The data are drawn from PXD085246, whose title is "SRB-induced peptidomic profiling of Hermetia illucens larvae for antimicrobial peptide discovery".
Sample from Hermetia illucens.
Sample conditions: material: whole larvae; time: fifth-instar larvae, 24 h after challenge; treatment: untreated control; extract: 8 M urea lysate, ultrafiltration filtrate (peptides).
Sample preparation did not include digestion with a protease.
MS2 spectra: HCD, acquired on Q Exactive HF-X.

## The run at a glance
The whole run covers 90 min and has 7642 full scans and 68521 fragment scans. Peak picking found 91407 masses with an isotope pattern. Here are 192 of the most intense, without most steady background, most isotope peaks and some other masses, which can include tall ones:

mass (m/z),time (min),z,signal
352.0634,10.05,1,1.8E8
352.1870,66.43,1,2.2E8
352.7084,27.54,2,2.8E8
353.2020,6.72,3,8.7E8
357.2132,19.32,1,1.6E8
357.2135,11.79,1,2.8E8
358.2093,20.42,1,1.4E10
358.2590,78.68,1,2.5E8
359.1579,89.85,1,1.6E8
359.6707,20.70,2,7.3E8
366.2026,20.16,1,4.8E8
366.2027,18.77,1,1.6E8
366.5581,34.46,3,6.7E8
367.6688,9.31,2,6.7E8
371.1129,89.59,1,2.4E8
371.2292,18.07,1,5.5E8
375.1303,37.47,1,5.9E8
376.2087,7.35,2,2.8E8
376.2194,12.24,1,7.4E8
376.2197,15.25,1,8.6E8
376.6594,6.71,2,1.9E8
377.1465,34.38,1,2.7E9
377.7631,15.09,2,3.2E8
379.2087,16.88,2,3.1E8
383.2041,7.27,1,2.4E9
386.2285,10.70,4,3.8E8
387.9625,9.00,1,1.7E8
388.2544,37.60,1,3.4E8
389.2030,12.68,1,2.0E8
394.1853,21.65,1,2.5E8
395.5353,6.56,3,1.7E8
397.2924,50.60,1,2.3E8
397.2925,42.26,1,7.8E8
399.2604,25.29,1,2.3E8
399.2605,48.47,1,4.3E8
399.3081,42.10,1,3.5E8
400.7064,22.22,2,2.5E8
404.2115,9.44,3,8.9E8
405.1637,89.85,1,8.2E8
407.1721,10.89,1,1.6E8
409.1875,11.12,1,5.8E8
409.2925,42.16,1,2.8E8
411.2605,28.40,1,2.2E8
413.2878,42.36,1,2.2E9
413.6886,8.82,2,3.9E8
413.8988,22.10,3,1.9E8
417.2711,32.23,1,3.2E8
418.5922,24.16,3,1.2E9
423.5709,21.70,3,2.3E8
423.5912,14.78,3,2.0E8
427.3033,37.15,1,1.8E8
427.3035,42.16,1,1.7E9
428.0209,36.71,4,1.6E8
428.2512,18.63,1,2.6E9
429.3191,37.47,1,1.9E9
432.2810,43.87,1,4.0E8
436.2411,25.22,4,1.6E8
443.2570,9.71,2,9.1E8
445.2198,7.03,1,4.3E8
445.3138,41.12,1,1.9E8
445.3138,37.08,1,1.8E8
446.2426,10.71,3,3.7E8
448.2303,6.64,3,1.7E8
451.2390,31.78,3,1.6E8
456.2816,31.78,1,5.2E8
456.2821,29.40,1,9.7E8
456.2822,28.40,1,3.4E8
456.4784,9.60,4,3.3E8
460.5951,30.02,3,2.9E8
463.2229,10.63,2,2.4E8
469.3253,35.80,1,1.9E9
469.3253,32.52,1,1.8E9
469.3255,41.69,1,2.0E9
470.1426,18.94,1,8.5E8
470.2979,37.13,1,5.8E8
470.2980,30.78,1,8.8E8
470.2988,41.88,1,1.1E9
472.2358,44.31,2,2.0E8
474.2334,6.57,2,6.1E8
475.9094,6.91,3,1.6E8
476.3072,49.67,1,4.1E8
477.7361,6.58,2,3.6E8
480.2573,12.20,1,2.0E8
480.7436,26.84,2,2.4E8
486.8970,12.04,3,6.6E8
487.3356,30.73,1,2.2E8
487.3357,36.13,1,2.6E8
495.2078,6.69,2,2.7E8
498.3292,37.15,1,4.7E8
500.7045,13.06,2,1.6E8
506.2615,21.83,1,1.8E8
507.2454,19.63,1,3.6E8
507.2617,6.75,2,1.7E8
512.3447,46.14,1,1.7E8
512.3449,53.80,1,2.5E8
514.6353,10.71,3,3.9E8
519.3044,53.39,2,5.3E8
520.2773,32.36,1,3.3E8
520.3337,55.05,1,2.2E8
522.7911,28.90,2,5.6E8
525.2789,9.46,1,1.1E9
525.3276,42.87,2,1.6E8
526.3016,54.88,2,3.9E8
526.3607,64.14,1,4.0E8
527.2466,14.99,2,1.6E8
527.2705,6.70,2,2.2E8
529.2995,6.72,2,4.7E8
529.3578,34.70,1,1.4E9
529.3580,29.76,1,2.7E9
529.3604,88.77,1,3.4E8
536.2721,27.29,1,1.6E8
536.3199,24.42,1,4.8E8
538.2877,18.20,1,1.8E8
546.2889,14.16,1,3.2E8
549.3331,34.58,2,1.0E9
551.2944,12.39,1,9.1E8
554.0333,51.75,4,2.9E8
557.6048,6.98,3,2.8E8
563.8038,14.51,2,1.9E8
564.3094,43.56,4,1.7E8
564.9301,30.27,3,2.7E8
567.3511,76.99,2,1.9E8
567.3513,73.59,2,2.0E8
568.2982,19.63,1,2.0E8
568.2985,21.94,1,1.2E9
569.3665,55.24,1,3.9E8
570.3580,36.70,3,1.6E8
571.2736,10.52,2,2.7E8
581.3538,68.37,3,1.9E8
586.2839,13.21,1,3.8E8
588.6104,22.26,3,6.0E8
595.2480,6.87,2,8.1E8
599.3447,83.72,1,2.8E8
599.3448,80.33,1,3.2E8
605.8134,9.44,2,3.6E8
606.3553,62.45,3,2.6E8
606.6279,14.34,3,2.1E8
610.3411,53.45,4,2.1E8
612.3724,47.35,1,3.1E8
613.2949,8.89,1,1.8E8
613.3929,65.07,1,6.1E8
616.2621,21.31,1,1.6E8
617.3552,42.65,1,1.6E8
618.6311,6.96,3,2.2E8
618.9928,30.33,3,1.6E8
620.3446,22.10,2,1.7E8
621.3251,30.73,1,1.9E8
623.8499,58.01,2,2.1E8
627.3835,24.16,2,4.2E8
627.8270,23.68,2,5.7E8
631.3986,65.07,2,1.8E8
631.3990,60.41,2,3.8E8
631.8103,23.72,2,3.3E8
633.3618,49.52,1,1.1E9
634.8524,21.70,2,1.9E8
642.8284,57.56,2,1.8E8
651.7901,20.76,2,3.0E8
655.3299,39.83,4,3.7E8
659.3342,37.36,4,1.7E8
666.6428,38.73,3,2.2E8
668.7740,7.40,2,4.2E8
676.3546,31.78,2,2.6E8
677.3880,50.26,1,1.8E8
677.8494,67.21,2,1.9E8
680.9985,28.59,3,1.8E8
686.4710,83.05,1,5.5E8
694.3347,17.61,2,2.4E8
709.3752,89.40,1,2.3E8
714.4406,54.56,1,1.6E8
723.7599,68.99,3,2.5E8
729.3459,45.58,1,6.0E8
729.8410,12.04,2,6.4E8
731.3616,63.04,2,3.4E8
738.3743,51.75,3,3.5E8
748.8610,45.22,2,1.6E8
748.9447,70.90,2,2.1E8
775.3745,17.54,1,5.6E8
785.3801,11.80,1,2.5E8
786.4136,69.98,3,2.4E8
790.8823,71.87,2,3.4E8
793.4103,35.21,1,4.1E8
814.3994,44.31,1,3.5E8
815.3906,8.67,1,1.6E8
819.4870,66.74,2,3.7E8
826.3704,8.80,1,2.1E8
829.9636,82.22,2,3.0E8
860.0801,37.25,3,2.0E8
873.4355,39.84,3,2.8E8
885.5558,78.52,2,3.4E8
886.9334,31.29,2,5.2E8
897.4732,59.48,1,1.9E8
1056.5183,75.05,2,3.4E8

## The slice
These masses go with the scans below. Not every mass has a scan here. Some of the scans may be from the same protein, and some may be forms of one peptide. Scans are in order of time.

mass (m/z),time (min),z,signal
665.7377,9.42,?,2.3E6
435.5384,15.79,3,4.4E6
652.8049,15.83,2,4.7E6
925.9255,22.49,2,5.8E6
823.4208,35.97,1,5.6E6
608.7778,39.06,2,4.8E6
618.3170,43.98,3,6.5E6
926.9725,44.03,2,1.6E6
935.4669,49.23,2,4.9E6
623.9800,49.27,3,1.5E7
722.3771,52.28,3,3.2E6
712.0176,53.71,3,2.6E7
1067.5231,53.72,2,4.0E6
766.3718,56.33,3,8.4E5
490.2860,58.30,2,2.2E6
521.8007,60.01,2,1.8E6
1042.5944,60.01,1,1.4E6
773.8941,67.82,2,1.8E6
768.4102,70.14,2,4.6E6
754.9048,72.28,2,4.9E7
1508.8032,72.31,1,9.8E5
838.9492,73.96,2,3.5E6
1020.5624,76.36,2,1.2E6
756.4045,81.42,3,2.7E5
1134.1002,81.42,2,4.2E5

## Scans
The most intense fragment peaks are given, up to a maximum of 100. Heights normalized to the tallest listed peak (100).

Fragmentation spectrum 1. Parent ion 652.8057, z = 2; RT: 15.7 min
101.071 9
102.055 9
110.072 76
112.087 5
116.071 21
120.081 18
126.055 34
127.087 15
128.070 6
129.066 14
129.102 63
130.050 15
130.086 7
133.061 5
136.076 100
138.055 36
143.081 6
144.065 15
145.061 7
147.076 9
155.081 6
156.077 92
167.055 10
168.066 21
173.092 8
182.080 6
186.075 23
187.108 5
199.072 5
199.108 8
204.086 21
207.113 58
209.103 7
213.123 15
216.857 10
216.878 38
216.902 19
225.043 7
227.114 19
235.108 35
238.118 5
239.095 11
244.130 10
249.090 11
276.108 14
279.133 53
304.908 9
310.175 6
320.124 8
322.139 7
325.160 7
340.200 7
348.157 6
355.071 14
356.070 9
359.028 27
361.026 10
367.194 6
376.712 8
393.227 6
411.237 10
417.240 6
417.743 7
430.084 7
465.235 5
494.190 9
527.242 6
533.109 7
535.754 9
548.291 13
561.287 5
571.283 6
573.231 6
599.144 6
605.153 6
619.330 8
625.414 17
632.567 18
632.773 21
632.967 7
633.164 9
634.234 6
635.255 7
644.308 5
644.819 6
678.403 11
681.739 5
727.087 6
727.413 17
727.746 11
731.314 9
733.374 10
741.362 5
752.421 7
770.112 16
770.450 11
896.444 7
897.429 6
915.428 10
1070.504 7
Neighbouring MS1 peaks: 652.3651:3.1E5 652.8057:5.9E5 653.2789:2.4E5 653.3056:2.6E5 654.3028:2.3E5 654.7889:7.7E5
Candidates:
- YASSYNAHAIAH (99%)
What each peak is:
  156.077 y1
  227.114 y2
  340.200 y3
  411.237 y4
  548.291 y5
  619.330 y6
  310.175 y6++
  733.374 y7
  367.194 y7++
  896.444 y8
  1070.504 y10
  535.754 y10++
  571.283 y11++
  235.108 b2
  322.139 b3
  209.103 y2-H2O
  393.227 y4-H2O
  527.242 y10-NH3++
  207.113 a2
  110.072 immonium H
  136.076 immonium Y

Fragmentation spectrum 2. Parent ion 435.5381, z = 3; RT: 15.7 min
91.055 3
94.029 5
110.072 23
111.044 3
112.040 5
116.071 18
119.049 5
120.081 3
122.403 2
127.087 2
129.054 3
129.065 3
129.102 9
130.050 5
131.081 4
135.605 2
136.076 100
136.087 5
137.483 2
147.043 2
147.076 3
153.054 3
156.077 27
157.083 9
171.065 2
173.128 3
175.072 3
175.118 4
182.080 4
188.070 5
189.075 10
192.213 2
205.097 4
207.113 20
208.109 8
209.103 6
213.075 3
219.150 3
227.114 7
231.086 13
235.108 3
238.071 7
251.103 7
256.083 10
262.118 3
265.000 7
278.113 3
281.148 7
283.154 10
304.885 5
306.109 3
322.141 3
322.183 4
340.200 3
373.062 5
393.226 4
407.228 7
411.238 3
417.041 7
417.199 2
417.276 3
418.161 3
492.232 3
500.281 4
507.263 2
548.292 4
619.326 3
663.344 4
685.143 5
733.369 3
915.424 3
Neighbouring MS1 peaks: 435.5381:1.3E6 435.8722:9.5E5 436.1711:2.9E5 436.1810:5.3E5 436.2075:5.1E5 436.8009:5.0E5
Same neutral mass as scan 1, in a different charge state and at about the same time. Recurring here: scan 1's b3, y1, y2, y3, y4, y5, y6 and y7.
Candidates:
- YASSYNAHAIAH (99%)
What each peak is:
  156.077 y1
  227.114 y2
  340.200 y3
  411.238 y4
  548.292 y5
  619.326 y6
  733.369 y7
  492.232 y9++
  235.108 b2
  322.141 b3
  209.103 y2-H2O
  393.226 y4-H2O
  207.113 a2
  147.076 int. SS-CO
  175.072 int. SS
  251.103 int. SY
  278.113 int. YN
  110.072 immonium H
  136.076 immonium Y

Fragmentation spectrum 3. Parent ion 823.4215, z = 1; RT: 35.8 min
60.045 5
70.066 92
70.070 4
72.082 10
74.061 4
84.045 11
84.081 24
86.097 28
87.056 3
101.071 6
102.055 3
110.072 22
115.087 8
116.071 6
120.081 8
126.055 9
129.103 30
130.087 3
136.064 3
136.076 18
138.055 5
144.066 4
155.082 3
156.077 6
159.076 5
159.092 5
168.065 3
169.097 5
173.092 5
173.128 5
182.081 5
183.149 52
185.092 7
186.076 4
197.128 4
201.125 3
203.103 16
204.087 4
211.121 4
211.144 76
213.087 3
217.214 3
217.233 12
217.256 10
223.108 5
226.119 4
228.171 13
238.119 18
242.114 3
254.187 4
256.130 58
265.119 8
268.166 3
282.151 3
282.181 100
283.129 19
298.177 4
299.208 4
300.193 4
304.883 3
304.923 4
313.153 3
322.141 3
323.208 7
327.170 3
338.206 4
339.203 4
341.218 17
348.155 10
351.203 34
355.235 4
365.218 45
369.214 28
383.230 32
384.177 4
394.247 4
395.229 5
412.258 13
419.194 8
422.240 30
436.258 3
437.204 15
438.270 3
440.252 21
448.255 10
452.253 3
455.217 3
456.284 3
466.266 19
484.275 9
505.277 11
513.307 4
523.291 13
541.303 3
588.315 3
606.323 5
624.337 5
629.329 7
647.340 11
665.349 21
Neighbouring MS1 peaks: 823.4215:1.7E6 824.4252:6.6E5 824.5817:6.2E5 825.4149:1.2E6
Candidates:
- SAPLATTY (99%)
What each peak is:
  182.081 y1
  283.129 y2
  384.177 y3
  455.217 y4
  665.349 y6
  159.076 b2
  256.130 b3
  369.214 b4
  440.252 b5
  541.303 b6
  265.119 y2-H2O
  437.204 y4-H2O
  647.340 y6-H2O
  351.203 b4-H2O
  422.240 b5-H2O
  523.291 b6-H2O
  624.337 b7-H2O
  60.045 a1
  341.218 a4
  412.258 a5
  513.307 a6
  282.181 int. APL
  383.230 int. PLAT
  484.275 int. PLATT
  70.066 immonium P
  74.061 immonium T
  86.097 immonium L/I
  136.076 immonium Y

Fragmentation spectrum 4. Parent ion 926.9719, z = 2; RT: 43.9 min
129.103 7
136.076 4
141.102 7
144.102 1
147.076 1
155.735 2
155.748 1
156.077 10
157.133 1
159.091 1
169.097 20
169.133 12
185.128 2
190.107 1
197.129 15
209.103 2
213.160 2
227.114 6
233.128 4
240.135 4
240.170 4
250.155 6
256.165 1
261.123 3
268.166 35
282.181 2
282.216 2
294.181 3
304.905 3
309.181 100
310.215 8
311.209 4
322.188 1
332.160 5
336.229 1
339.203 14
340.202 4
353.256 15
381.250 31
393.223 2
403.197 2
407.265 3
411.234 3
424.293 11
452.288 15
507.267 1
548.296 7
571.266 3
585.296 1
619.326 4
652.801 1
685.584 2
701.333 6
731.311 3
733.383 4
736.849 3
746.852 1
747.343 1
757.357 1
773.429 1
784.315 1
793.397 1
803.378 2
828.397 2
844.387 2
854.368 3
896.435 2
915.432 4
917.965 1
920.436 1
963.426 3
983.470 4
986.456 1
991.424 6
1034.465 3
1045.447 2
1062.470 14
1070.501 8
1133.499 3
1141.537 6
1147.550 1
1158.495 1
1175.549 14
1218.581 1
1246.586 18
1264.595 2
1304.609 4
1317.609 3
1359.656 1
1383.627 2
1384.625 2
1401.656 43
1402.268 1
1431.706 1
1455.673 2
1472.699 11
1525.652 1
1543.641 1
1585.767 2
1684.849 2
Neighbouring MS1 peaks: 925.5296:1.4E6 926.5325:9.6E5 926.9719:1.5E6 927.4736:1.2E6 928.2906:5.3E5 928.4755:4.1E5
Relative to scan 1, this peptide measures about 548.33 Da heavier. Recurring here: that scan's y2, y3, y4, y5, y6, y7, y8 and y10.
Candidates:
- APVIAPYASSYNAHAIAH (99%)
What each peak is:
  156.077 y1
  227.114 y2
  340.202 y3
  411.234 y4
  548.296 y5
  619.326 y6
  733.383 y7
  896.435 y8
  983.470 y9
  1070.501 y10
  1141.537 y11
  571.266 y11++
  1304.609 y12
  652.801 y12++
  1401.656 y13
  701.333 y13++
  1472.699 y14
  736.849 y14++
  1585.767 y15
  793.397 y15++
  1684.849 y16
  169.097 b2
  268.166 b3
  381.250 b4
  452.288 b5
  209.103 y2-H2O
  322.188 y3-H2O
  393.223 y4-H2O
  1383.627 y13-H2O
  1384.625 y13-NH3
  1455.673 y14-NH3
  250.155 b3-H2O
  141.102 a2
  240.170 a3
  353.256 a4
  424.293 a5
  917.965 precursor-H2O++
  157.133 int. IA-CO
  169.133 int. PV-CO
  185.128 int. IA
  197.129 int. PV
  213.160 int. VI
  233.128 int. PY-CO
  256.165 int. AIA
  261.123 int. PY
  282.181 int. IAP
  310.215 int. PVI
  332.160 int. APY
  403.197 int. APYA
  136.076 immonium Y

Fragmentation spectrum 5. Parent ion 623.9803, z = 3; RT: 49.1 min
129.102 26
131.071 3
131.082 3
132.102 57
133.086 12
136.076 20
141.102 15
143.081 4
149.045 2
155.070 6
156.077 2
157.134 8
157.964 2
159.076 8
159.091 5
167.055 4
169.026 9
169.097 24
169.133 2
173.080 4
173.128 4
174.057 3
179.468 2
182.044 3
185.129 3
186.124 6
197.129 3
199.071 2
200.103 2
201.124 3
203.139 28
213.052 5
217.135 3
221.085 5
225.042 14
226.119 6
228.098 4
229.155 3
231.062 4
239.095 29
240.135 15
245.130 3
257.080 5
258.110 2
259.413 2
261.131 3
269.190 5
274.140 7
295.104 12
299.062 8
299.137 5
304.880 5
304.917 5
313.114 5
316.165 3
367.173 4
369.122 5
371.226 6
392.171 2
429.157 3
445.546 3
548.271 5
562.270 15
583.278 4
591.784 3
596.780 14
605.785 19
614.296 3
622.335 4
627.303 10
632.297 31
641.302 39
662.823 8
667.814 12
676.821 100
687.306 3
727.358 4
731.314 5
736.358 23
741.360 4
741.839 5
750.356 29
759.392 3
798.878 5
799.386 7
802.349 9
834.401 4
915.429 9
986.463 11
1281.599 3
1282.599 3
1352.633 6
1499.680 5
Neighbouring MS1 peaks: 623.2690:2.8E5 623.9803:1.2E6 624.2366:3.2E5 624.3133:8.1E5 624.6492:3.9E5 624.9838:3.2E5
Candidates:
- ASSYNAHAIAHSAAFPAIA (99%)
What each peak is:
  203.139 y2
  371.226 y4
  159.076 b2
  731.314 b7
  802.349 b8
  915.429 b9
  986.463 b10
  562.270 b11++
  605.785 b12++
  1281.599 b13
  641.302 b13++
  1352.633 b14
  676.821 b14++
  750.356 b15++
  798.878 b16++
  834.401 b17++
  185.129 y2-H2O
  228.098 b3-H2O
  596.780 b12-H2O++
  632.297 b13-H2O++
  667.814 b14-H2O++
  741.839 b15-NH3++
  131.082 a2
  141.102 int. PA-CO
  143.081 int. AA
  169.097 int. PA
  217.135 int. FP-CO
  245.130 int. FP
  316.165 int. AFP
  367.173 int. AHSA
  136.076 immonium Y
  799.386 b16++ isotope
  1282.599 b13 isotope

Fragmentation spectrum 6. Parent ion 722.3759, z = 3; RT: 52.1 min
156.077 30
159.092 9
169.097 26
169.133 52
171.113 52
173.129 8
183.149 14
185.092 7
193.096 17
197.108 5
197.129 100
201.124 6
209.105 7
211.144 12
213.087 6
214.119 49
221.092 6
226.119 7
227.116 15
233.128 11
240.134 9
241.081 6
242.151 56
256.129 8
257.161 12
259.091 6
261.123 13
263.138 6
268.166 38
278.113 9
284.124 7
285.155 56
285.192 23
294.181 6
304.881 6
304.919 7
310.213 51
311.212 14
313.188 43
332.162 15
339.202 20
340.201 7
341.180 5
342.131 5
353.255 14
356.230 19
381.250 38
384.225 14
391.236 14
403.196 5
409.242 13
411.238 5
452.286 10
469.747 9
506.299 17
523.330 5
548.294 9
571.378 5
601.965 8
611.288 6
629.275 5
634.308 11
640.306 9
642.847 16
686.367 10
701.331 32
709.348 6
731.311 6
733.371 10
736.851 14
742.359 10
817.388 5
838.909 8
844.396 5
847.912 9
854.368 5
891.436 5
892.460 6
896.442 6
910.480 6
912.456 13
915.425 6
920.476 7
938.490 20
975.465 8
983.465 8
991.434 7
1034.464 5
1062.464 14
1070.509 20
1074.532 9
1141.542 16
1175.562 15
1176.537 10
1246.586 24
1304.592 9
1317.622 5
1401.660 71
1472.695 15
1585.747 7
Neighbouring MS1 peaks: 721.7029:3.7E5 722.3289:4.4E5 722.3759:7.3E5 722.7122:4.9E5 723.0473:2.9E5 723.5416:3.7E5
Relative to scan 4, this peptide measures about 312.18 Da heavier. Recurring here: scan 4's y9, y10, y11, y12, y13, y13++, y14 and y14++.
Candidates:
- VAAAAPVIAPYASSYNAHAIAH (99%)
What each peak is:
  156.077 y1
  227.116 y2
  340.201 y3
  411.238 y4
  548.294 y5
  733.371 y7
  896.442 y8
  983.465 y9
  1070.509 y10
  1141.542 y11
  1304.592 y12
  1401.660 y13
  701.331 y13++
  1472.695 y14
  736.851 y14++
  171.113 b2
  242.151 b3
  313.188 b4
  384.225 b5
  209.105 y2-H2O
  285.192 a4
  356.230 a5
  214.119 int. AAA
  240.134 int. AAP
  268.166 int. APV
  285.155 int. AAAA
  310.213 int. PVI
  332.162 int. APY
  339.202 int. AAPV
  381.250 int. APVI
  403.196 int. APYA

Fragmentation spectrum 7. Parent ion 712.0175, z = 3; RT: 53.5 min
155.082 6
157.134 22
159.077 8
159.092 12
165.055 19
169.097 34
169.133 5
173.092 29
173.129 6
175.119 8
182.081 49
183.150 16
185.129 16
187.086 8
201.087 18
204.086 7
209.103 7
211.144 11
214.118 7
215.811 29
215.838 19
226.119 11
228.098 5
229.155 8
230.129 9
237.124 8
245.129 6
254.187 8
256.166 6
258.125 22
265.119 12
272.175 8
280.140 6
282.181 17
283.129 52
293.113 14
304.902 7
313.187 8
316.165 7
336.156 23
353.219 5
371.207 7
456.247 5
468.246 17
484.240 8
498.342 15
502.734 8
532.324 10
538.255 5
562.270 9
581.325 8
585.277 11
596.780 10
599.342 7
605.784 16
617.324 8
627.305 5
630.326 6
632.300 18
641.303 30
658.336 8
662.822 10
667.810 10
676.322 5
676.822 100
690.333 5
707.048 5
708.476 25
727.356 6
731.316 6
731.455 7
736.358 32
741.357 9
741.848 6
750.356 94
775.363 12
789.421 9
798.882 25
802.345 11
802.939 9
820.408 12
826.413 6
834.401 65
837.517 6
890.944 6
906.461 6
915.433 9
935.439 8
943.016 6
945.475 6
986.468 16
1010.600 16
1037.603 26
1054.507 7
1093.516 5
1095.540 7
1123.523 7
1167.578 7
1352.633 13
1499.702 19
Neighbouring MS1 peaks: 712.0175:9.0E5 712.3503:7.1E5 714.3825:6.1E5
Against scan 5, this peptide measures about 264.11 Da heavier. Shared peaks include that scan's b11++, b12++, b13++, b14, b14++, b15++, b16++ and b17++.
Candidates:
- ASSYNAHAIAHSAAFPAIATY (99%)
What each peak is:
  182.081 y1
  283.129 y2
  159.077 b2
  731.316 b7
  802.345 b8
  915.433 b9
  986.468 b10
  1123.523 b11
  562.270 b11++
  605.784 b12++
  641.303 b13++
  1352.633 b14
  676.822 b14++
  1499.702 b15
  750.356 b15++
  798.882 b16++
  834.401 b17++
  890.944 b18++
  265.119 y2-H2O
  336.156 y3-H2O
  617.324 y6-H2O
  228.098 b3-H2O
  596.780 b12-H2O++
  632.300 b13-H2O++
  667.810 b14-H2O++
  741.357 b15-H2O++
  741.848 b15-NH3++
  1095.540 a11
  155.082 int. AT-H2O
  157.134 int. AI-CO
  169.097 int. PA
  173.092 int. AT
  185.129 int. AI
  209.103 int. AH
  245.129 int. FP
  256.166 int. AIA
  280.140 int. AHA
  282.181 int. PAI
  316.165 int. AFP
  353.219 int. PAIA

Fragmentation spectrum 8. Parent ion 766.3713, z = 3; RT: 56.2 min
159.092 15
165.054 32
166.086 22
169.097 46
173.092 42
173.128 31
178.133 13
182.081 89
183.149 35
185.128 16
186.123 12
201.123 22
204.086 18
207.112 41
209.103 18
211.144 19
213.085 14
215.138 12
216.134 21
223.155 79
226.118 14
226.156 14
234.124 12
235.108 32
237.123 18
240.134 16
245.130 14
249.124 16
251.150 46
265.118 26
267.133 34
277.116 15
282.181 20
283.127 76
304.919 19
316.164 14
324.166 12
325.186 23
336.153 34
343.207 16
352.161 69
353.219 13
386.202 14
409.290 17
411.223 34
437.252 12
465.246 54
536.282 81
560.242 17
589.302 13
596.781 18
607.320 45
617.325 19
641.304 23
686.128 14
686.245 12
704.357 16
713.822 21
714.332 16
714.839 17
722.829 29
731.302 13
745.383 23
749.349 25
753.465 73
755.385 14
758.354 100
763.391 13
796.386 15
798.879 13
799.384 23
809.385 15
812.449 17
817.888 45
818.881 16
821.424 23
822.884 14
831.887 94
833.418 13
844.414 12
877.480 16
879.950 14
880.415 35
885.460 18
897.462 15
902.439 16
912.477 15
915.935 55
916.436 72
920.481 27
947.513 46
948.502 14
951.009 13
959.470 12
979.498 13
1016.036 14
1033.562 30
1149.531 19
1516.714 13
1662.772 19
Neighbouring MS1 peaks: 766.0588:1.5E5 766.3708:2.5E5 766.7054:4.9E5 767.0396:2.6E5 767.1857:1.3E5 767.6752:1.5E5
Compared with scan 7, the neutral mass is about 163.06 Da heavier. Recurring here: that scan's y1 and y2. Shifted by that mass, divided by the ion's charge: scan 7's b10 to 1149.531 (b11 here), b13++ to 722.829 (b14++ here), b14++ to 758.354 (b15++ here), b15 to 1662.772 (b16 here), b15++ to 831.887 (b16++ here).
Candidates:
- YASSYNAHAIAHSAAFPAIATY (90%)
What each peak is:
  182.081 y1
  283.127 y2
  235.108 b2
  1149.531 b11
  722.829 b14++
  758.354 b15++
  1662.772 b16
  831.887 b16++
  880.415 b17++
  915.935 b18++
  265.118 y2-H2O
  336.153 y3-H2O
  617.325 y6-H2O
  713.822 b14-H2O++
  714.332 b14-NH3++
  749.349 b15-H2O++
  822.884 b16-H2O++
  207.112 a2
  282.181 int. PAI
  316.164 int. AFP
  353.219 int. PAIA
  714.839 b14-NH3++ isotope
  916.436 b18++ isotope

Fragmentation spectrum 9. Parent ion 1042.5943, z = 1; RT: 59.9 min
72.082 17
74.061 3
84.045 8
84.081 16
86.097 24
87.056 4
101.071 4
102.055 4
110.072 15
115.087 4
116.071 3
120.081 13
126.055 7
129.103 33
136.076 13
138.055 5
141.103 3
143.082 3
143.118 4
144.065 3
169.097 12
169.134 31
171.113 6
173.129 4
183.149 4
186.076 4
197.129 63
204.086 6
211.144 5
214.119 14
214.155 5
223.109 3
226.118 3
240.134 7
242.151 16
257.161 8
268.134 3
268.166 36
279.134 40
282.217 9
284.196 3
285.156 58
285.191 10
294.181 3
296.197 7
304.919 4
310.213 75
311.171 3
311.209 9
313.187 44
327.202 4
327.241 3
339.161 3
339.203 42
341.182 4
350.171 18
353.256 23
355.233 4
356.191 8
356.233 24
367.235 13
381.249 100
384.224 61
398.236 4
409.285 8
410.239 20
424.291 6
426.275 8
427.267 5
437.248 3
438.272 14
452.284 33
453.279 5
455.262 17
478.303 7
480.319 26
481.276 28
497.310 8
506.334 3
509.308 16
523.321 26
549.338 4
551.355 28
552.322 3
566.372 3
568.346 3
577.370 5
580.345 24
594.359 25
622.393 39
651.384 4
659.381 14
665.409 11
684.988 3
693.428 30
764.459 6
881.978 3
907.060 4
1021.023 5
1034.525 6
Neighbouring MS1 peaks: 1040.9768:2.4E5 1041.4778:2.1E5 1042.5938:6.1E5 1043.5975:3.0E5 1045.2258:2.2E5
Compared with scan 6, the neutral mass is about 1122.52 Da lighter. Shared peaks include that scan's b2, b3, b4 and b5. Moved by the same mass: that scan's y13 to 279.134 (y2 here), y14 to 350.171 (y3 here).
Candidates:
- VAAAAPVIAPY (95%)
What each peak is:
  279.134 y2
  350.171 y3
  659.381 y6
  171.113 b2
  242.151 b3
  313.187 b4
  384.224 b5
  481.276 b6
  580.345 b7
  693.428 b8
  764.459 b9
  143.118 a2
  214.155 a3
  285.191 a4
  453.279 a6
  214.119 int. AAA
  240.134 int. AAP
  268.166 int. APV
  284.196 int. VIA
  285.156 int. AAAA
  310.213 int. PVI
  311.171 int. AAAP
  339.203 int. AAPV
  381.249 int. APVI
  478.303 int. PVIAP
  72.082 immonium V
  86.097 immonium L/I
  136.076 immonium Y

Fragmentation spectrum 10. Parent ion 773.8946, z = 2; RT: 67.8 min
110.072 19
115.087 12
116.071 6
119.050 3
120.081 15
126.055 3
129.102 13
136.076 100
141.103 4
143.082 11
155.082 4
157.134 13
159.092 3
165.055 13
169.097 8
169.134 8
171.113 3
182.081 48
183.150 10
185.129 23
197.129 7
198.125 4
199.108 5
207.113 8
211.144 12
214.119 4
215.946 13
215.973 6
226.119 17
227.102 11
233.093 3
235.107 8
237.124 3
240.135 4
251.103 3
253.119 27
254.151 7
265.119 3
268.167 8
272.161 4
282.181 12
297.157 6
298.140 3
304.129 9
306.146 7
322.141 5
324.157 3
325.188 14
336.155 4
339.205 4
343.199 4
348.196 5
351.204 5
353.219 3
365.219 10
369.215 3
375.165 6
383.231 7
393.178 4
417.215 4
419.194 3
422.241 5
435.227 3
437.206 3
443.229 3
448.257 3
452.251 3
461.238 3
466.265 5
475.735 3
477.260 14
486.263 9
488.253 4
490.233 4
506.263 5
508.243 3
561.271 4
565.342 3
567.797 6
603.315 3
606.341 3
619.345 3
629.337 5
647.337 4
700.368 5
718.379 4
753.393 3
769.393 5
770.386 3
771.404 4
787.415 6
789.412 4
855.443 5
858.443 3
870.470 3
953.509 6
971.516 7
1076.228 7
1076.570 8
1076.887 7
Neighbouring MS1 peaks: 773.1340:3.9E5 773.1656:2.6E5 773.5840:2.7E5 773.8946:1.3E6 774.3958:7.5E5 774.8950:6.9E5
Candidates:
- LAYSAPLATTYAAAY (99%)
What each peak is:
  182.081 y1
  253.119 y2
  324.157 y3
  185.129 b2
  348.196 b3
  435.227 b4
  506.263 b5
  603.315 b6
  235.107 y2-H2O
  306.146 y3-H2O
  417.215 b4-H2O
  488.253 b5-H2O
  870.470 b9-H2O
  971.516 b10-H2O
  157.134 a2
  214.119 int. AAA
  282.181 int. APL
  304.129 int. AYS-H2O
  322.141 int. AYS
  336.155 int. TYA
  353.219 int. APLA
  369.215 int. SAPL
  383.231 int. PLAT
  393.178 int. AYSA
  419.194 int. YSAP
  437.206 int. ATTY
  136.076 immonium Y

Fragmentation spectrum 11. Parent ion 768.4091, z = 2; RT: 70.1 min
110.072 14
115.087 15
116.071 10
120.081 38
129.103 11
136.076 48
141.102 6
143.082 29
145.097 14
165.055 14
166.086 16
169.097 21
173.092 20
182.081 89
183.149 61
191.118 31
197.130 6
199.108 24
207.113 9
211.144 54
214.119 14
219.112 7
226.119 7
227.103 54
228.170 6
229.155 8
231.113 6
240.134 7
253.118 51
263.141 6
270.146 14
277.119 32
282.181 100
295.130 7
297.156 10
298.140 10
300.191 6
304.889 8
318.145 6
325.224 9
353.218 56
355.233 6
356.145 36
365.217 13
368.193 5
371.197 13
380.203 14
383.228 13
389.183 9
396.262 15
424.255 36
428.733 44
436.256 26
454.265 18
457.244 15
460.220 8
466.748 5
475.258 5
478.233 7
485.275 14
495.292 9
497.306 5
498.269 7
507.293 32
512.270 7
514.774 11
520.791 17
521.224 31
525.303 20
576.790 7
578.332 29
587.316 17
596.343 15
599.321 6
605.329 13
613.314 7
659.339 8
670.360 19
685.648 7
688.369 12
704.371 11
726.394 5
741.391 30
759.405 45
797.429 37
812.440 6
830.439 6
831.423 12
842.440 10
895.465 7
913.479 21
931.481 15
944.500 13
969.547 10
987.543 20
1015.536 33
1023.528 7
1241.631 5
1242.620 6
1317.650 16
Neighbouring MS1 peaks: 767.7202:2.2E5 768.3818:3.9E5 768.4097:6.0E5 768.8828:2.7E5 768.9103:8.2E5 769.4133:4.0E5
Candidates:
- TAPLAAAYTAPIAAAY (99%)
What each peak is:
  182.081 y1
  253.118 y2
  605.329 y6
  173.092 b2
  270.146 b3
  383.228 b4
  454.265 b5
  525.303 b6
  596.343 b7
  759.405 b8
  931.481 b10
  365.217 b4-H2O
  436.256 b5-H2O
  507.293 b6-H2O
  578.332 b7-H2O
  741.391 b8-H2O
  842.440 b9-H2O
  913.479 b10-H2O
  145.097 a2
  355.233 a4
  497.306 a6
  214.119 int. AAA
  282.181 int. APL
  353.218 int. APLA
  424.255 int. PLAAA
  587.316 int. PLAAAY
  136.076 immonium Y

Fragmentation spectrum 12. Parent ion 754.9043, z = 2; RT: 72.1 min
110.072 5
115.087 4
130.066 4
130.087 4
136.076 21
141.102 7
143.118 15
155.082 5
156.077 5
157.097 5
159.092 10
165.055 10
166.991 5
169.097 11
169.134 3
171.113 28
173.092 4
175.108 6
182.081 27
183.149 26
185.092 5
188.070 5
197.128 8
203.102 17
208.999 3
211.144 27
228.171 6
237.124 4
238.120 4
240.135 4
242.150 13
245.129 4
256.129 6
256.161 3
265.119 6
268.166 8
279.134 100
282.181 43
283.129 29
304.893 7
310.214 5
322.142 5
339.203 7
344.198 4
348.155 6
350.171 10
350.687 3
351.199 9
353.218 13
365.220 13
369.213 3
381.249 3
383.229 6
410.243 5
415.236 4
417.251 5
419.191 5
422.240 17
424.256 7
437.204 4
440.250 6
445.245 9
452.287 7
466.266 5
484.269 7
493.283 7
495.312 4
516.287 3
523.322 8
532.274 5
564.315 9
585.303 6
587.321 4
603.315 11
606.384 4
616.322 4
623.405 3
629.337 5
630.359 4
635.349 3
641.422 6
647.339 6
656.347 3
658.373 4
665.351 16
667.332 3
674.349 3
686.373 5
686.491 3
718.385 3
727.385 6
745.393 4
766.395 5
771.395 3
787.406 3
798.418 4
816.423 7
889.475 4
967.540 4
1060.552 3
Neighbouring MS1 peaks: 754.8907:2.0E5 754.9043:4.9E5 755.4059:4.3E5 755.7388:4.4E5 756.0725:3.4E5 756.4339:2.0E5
Compared with scan 3, the neutral mass is about 685.38 Da heavier. Shared peaks include that scan's y1, y2 and y6.
Candidates:
- GLAPLAYSAPLATTY (99%)
What each peak is:
  182.081 y1
  283.129 y2
  665.351 y6
  171.113 b2
  242.150 b3
  339.203 b4
  452.287 b5
  523.322 b6
  265.119 y2-H2O
  437.204 y4-H2O
  647.339 y6-H2O
  143.118 a2
  238.120 int. SAP-H2O
  256.129 int. SAP
  282.181 int. LAP
  322.142 int. AYS
  353.218 int. APLA
  369.213 int. SAPL
  383.229 int. PLAT
  419.191 int. YSAP
  445.245 int. PLAY
  532.274 int. PLAYS
  603.315 int. PLAYSA
  136.076 immonium Y

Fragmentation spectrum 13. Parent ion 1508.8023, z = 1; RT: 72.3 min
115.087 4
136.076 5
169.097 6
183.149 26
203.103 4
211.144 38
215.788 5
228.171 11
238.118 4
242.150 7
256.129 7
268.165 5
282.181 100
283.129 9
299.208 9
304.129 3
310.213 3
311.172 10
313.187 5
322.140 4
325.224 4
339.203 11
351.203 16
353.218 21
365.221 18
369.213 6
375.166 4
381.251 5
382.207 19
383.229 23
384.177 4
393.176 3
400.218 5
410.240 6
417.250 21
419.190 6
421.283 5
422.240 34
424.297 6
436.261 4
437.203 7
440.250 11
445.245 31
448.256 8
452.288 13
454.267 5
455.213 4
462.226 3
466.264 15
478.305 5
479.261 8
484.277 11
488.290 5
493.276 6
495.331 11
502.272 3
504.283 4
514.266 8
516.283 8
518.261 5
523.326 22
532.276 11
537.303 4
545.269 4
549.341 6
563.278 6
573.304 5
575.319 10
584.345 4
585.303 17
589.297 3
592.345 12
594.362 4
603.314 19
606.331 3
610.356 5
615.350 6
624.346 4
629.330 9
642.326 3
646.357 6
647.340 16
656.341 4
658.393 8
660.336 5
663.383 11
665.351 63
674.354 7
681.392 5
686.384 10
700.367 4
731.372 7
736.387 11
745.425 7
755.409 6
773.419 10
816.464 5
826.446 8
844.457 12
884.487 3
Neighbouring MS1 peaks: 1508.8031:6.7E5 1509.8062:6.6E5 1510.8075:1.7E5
Same neutral mass as scan 12, in a different charge state and at about the same time. The peaks in common include that scan's b3, b4, b5, b6, y2 and y6.
Candidates:
- GLAPLAYSAPLATTY (99%)
What each peak is:
  283.129 y2
  384.177 y3
  455.213 y4
  665.351 y6
  736.387 y7
  242.150 b3
  339.203 b4
  452.288 b5
  523.326 b6
  686.384 b7
  773.419 b8
  844.457 b9
  437.203 y4-H2O
  755.409 b8-H2O
  826.446 b9-H2O
  495.331 a6
  658.393 a7
  745.425 a8
  816.464 a9
  136.076 immonium Y

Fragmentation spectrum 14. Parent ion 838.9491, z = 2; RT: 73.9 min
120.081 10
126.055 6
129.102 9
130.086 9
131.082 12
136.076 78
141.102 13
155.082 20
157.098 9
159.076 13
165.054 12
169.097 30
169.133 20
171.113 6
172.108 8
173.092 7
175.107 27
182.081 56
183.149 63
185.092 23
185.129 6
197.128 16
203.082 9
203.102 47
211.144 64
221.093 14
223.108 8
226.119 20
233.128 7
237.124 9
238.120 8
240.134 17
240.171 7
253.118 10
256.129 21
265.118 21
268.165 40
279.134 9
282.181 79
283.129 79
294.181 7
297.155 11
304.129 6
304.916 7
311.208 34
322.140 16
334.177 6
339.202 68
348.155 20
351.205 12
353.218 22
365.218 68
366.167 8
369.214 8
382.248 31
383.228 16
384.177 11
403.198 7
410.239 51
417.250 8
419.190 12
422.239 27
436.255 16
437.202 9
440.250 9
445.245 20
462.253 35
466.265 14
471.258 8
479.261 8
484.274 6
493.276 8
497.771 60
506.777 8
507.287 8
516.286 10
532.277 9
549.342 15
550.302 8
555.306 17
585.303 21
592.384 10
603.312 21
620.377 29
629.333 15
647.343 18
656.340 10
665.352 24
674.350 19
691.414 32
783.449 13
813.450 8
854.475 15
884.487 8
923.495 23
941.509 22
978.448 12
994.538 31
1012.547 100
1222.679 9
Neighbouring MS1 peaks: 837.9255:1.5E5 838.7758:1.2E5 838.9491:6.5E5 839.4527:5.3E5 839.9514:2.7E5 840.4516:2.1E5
Compared with scan 13, this peptide measures about 168.09 Da heavier. Shared peaks include that scan's y2, y3 and y6. Moved by the same mass: scan 13's b3 to 410.239 (b5 here), b4 to 507.287 (b6 here), b5 to 620.377 (b7 here), b6 to 691.414 (b8 here), b7 to 854.475 (b9 here).
Candidates:
- APGLAPLAYSAPLATTY (99%)
What each peak is:
  182.081 y1
  283.129 y2
  384.177 y3
  665.352 y6
  169.097 b2
  226.119 b3
  339.202 b4
  410.239 b5
  507.287 b6
  620.377 b7
  691.414 b8
  854.475 b9
  941.509 b10
  1012.547 b11
  1222.679 b13
  265.118 y2-H2O
  366.167 y3-H2O
  437.202 y4-H2O
  647.343 y6-H2O
  923.495 b10-H2O
  994.538 b11-H2O
  141.102 a2
  311.208 a4
  382.248 a5
  592.384 a7
  238.120 int. SAP-H2O
  256.129 int. SAP
  268.165 int. PGL
  282.181 int. LAP
  304.129 int. AYS-H2O
  322.140 int. AYS
  353.218 int. APLA
  369.214 int. SAPL
  383.228 int. PLAT
  419.190 int. YSAP
  436.255 int. PGLAP
  445.245 int. PLAY
  484.274 int. PLATT
  532.277 int. PLAYS
  549.342 int. PGLAPL
  603.312 int. PLAYSA
  136.076 immonium Y

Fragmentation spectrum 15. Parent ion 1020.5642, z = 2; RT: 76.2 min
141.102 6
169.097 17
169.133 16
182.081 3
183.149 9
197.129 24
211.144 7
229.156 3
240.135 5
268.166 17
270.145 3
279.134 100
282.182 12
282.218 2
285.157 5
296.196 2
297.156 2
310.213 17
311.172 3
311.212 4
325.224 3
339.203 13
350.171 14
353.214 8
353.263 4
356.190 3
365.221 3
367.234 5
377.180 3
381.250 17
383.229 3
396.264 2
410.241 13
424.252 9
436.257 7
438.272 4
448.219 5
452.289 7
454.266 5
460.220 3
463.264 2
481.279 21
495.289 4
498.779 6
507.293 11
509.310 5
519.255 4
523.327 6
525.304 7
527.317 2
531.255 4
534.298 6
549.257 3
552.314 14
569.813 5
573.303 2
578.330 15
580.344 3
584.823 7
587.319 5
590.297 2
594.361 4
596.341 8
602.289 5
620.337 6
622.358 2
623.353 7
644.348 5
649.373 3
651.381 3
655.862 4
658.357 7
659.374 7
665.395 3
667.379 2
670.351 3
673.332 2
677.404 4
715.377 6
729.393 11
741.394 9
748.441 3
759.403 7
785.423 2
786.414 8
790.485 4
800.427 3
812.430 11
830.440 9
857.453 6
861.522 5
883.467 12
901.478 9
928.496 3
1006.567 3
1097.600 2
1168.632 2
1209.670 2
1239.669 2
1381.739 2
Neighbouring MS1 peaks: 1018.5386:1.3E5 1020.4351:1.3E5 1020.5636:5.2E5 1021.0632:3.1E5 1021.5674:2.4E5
Compared with scan 9, the neutral mass is about 997.53 Da heavier. Shared peaks include scan 9's y2, y3 and y6. Moved by the same mass: that scan's b2 to 1168.632 (b13 here), b3 to 1239.669 (b14 here), b5 to 1381.739 (b16 here).
Candidates:
- TAPIAAAYAAPVAAAAPVIAPY (99%)
What each peak is:
  182.081 y1
  279.134 y2
  350.171 y3
  659.374 y6
  270.145 b3
  383.229 b4
  454.266 b5
  525.304 b6
  596.341 b7
  759.403 b8
  830.440 b9
  901.478 b10
  1097.600 b12
  1168.632 b13
  1239.669 b14
  1381.739 b16
  365.221 b4-H2O
  436.257 b5-H2O
  507.293 b6-H2O
  578.330 b7-H2O
  741.394 b8-H2O
  812.430 b9-H2O
  883.467 b10-H2O
  240.135 int. AAP
  268.166 int. APV
  282.182 int. API
  285.157 int. AAAA
  310.213 int. PVI
  311.172 int. AAAP
  339.203 int. AAPV
  377.180 int. AAAY
  381.250 int. APVI
  410.241 int. PVAAA
  481.279 int. PVAAAA
  587.319 int. PIAAAY

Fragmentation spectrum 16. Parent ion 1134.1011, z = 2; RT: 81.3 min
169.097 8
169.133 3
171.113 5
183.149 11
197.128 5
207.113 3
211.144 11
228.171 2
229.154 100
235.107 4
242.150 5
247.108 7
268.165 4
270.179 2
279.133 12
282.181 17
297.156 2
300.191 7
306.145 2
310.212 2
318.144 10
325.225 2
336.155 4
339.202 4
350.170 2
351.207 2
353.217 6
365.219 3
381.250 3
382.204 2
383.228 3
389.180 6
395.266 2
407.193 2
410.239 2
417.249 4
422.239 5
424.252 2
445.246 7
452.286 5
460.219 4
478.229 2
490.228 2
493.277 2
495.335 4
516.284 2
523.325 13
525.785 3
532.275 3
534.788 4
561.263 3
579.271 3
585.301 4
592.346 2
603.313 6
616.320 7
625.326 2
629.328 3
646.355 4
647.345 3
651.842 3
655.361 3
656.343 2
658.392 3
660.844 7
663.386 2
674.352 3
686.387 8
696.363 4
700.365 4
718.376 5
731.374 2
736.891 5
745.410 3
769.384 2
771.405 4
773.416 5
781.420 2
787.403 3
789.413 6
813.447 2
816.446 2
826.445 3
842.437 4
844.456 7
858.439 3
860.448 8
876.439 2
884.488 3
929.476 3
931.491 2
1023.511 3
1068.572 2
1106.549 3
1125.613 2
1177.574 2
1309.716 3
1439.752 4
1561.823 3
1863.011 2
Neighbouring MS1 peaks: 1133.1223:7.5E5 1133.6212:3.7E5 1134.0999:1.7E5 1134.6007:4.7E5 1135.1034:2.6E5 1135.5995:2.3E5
Against scan 13, the neutral mass is about 758.39 Da heavier. Recurring here: scan 13's b3, b4, b5, b6, b7, b8 and b9.
Candidates:
- GLAPLAYSAPLATTYAAAYTAPL (99%)
What each peak is:
  229.154 y2
  300.191 y3
  171.113 b2
  242.150 b3
  339.202 b4
  452.286 b5
  523.325 b6
  686.387 b7
  773.416 b8
  844.456 b9
  1561.823 b16
  211.144 y2-H2O
  282.181 y3-H2O
  383.228 y4-H2O
  1023.511 y10-H2O
  826.445 b9-H2O
  1309.716 b14-H2O
  658.392 a7
  306.145 int. YAA
  318.144 int. TYA-H2O
  336.155 int. TYA
  353.217 int. APLA
  395.266 int. LAPL
  407.193 int. TYAA
  445.246 int. PLAY
  532.275 int. PLAYS
  603.313 int. PLAYSA

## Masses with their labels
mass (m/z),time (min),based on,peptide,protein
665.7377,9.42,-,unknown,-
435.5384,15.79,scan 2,YASSYNAHAIAH,Uncharacterized protein (A0A7R8ULH2)
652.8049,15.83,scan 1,YASSYNAHAIAH,Uncharacterized protein (A0A7R8ULH2)
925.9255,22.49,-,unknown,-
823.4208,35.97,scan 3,SAPLATTY,Uncharacterized protein (A0A7R8ULH2)
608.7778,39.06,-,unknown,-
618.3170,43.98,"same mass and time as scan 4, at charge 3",APVIAPYASSYNAHAIAH,Uncharacterized protein (A0A7R8ULH2)
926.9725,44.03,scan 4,APVIAPYASSYNAHAIAH,Uncharacterized protein (A0A7R8ULH2)
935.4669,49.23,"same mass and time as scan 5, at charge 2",ASSYNAHAIAHSAAFPAIA,Uncharacterized protein (A0A7R8ULH2)
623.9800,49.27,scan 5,ASSYNAHAIAHSAAFPAIA,Uncharacterized protein (A0A7R8ULH2)
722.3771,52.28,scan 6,VAAAAPVIAPYASSYNAHAIAH,Uncharacterized protein (A0A7R8ULH2)
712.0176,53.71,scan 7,ASSYNAHAIAHSAAFPAIATY,Uncharacterized protein (A0A7R8ULH2)
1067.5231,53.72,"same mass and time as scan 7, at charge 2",ASSYNAHAIAHSAAFPAIATY,Uncharacterized protein (A0A7R8ULH2)
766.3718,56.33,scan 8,YASSYNAHAIAHSAAFPAIATY,Uncharacterized protein (A0A7R8ULH2)
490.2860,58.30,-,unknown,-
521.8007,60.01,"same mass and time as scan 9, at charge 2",VAAAAPVIAPY,Uncharacterized protein (A0A7R8ULH2)
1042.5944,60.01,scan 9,VAAAAPVIAPY,Uncharacterized protein (A0A7R8ULH2)
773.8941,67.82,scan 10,LAYSAPLATTYAAAY,Uncharacterized protein (A0A7R8ULH2)
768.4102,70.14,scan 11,TAPLAAAYTAPIAAAY,Uncharacterized protein (A0A7R8ULH2)
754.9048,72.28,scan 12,GLAPLAYSAPLATTY,Uncharacterized protein (A0A7R8ULH2)
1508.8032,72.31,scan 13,GLAPLAYSAPLATTY,Uncharacterized protein (A0A7R8ULH2)
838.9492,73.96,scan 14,APGLAPLAYSAPLATTY,Uncharacterized protein (A0A7R8ULH2)
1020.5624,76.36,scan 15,TAPIAAAYAAPVAAAAPVIAPY,Uncharacterized protein (A0A7R8ULH2)
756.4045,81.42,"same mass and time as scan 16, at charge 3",GLAPLAYSAPLATTYAAAYTAPL,Uncharacterized protein (A0A7R8ULH2)
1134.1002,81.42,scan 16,GLAPLAYSAPLATTYAAAYTAPL,Uncharacterized protein (A0A7R8ULH2)

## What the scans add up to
- Scans 1, 2, 3, 4, 5, 6, 7, 8, 9, 10, 11, 12, 13, 14, 15 and 16: 14 peptides of Uncharacterized protein (HERILL_LOCUS5691, A0A7R8ULH2). These scans cover residues 18-89 of its 109 residues.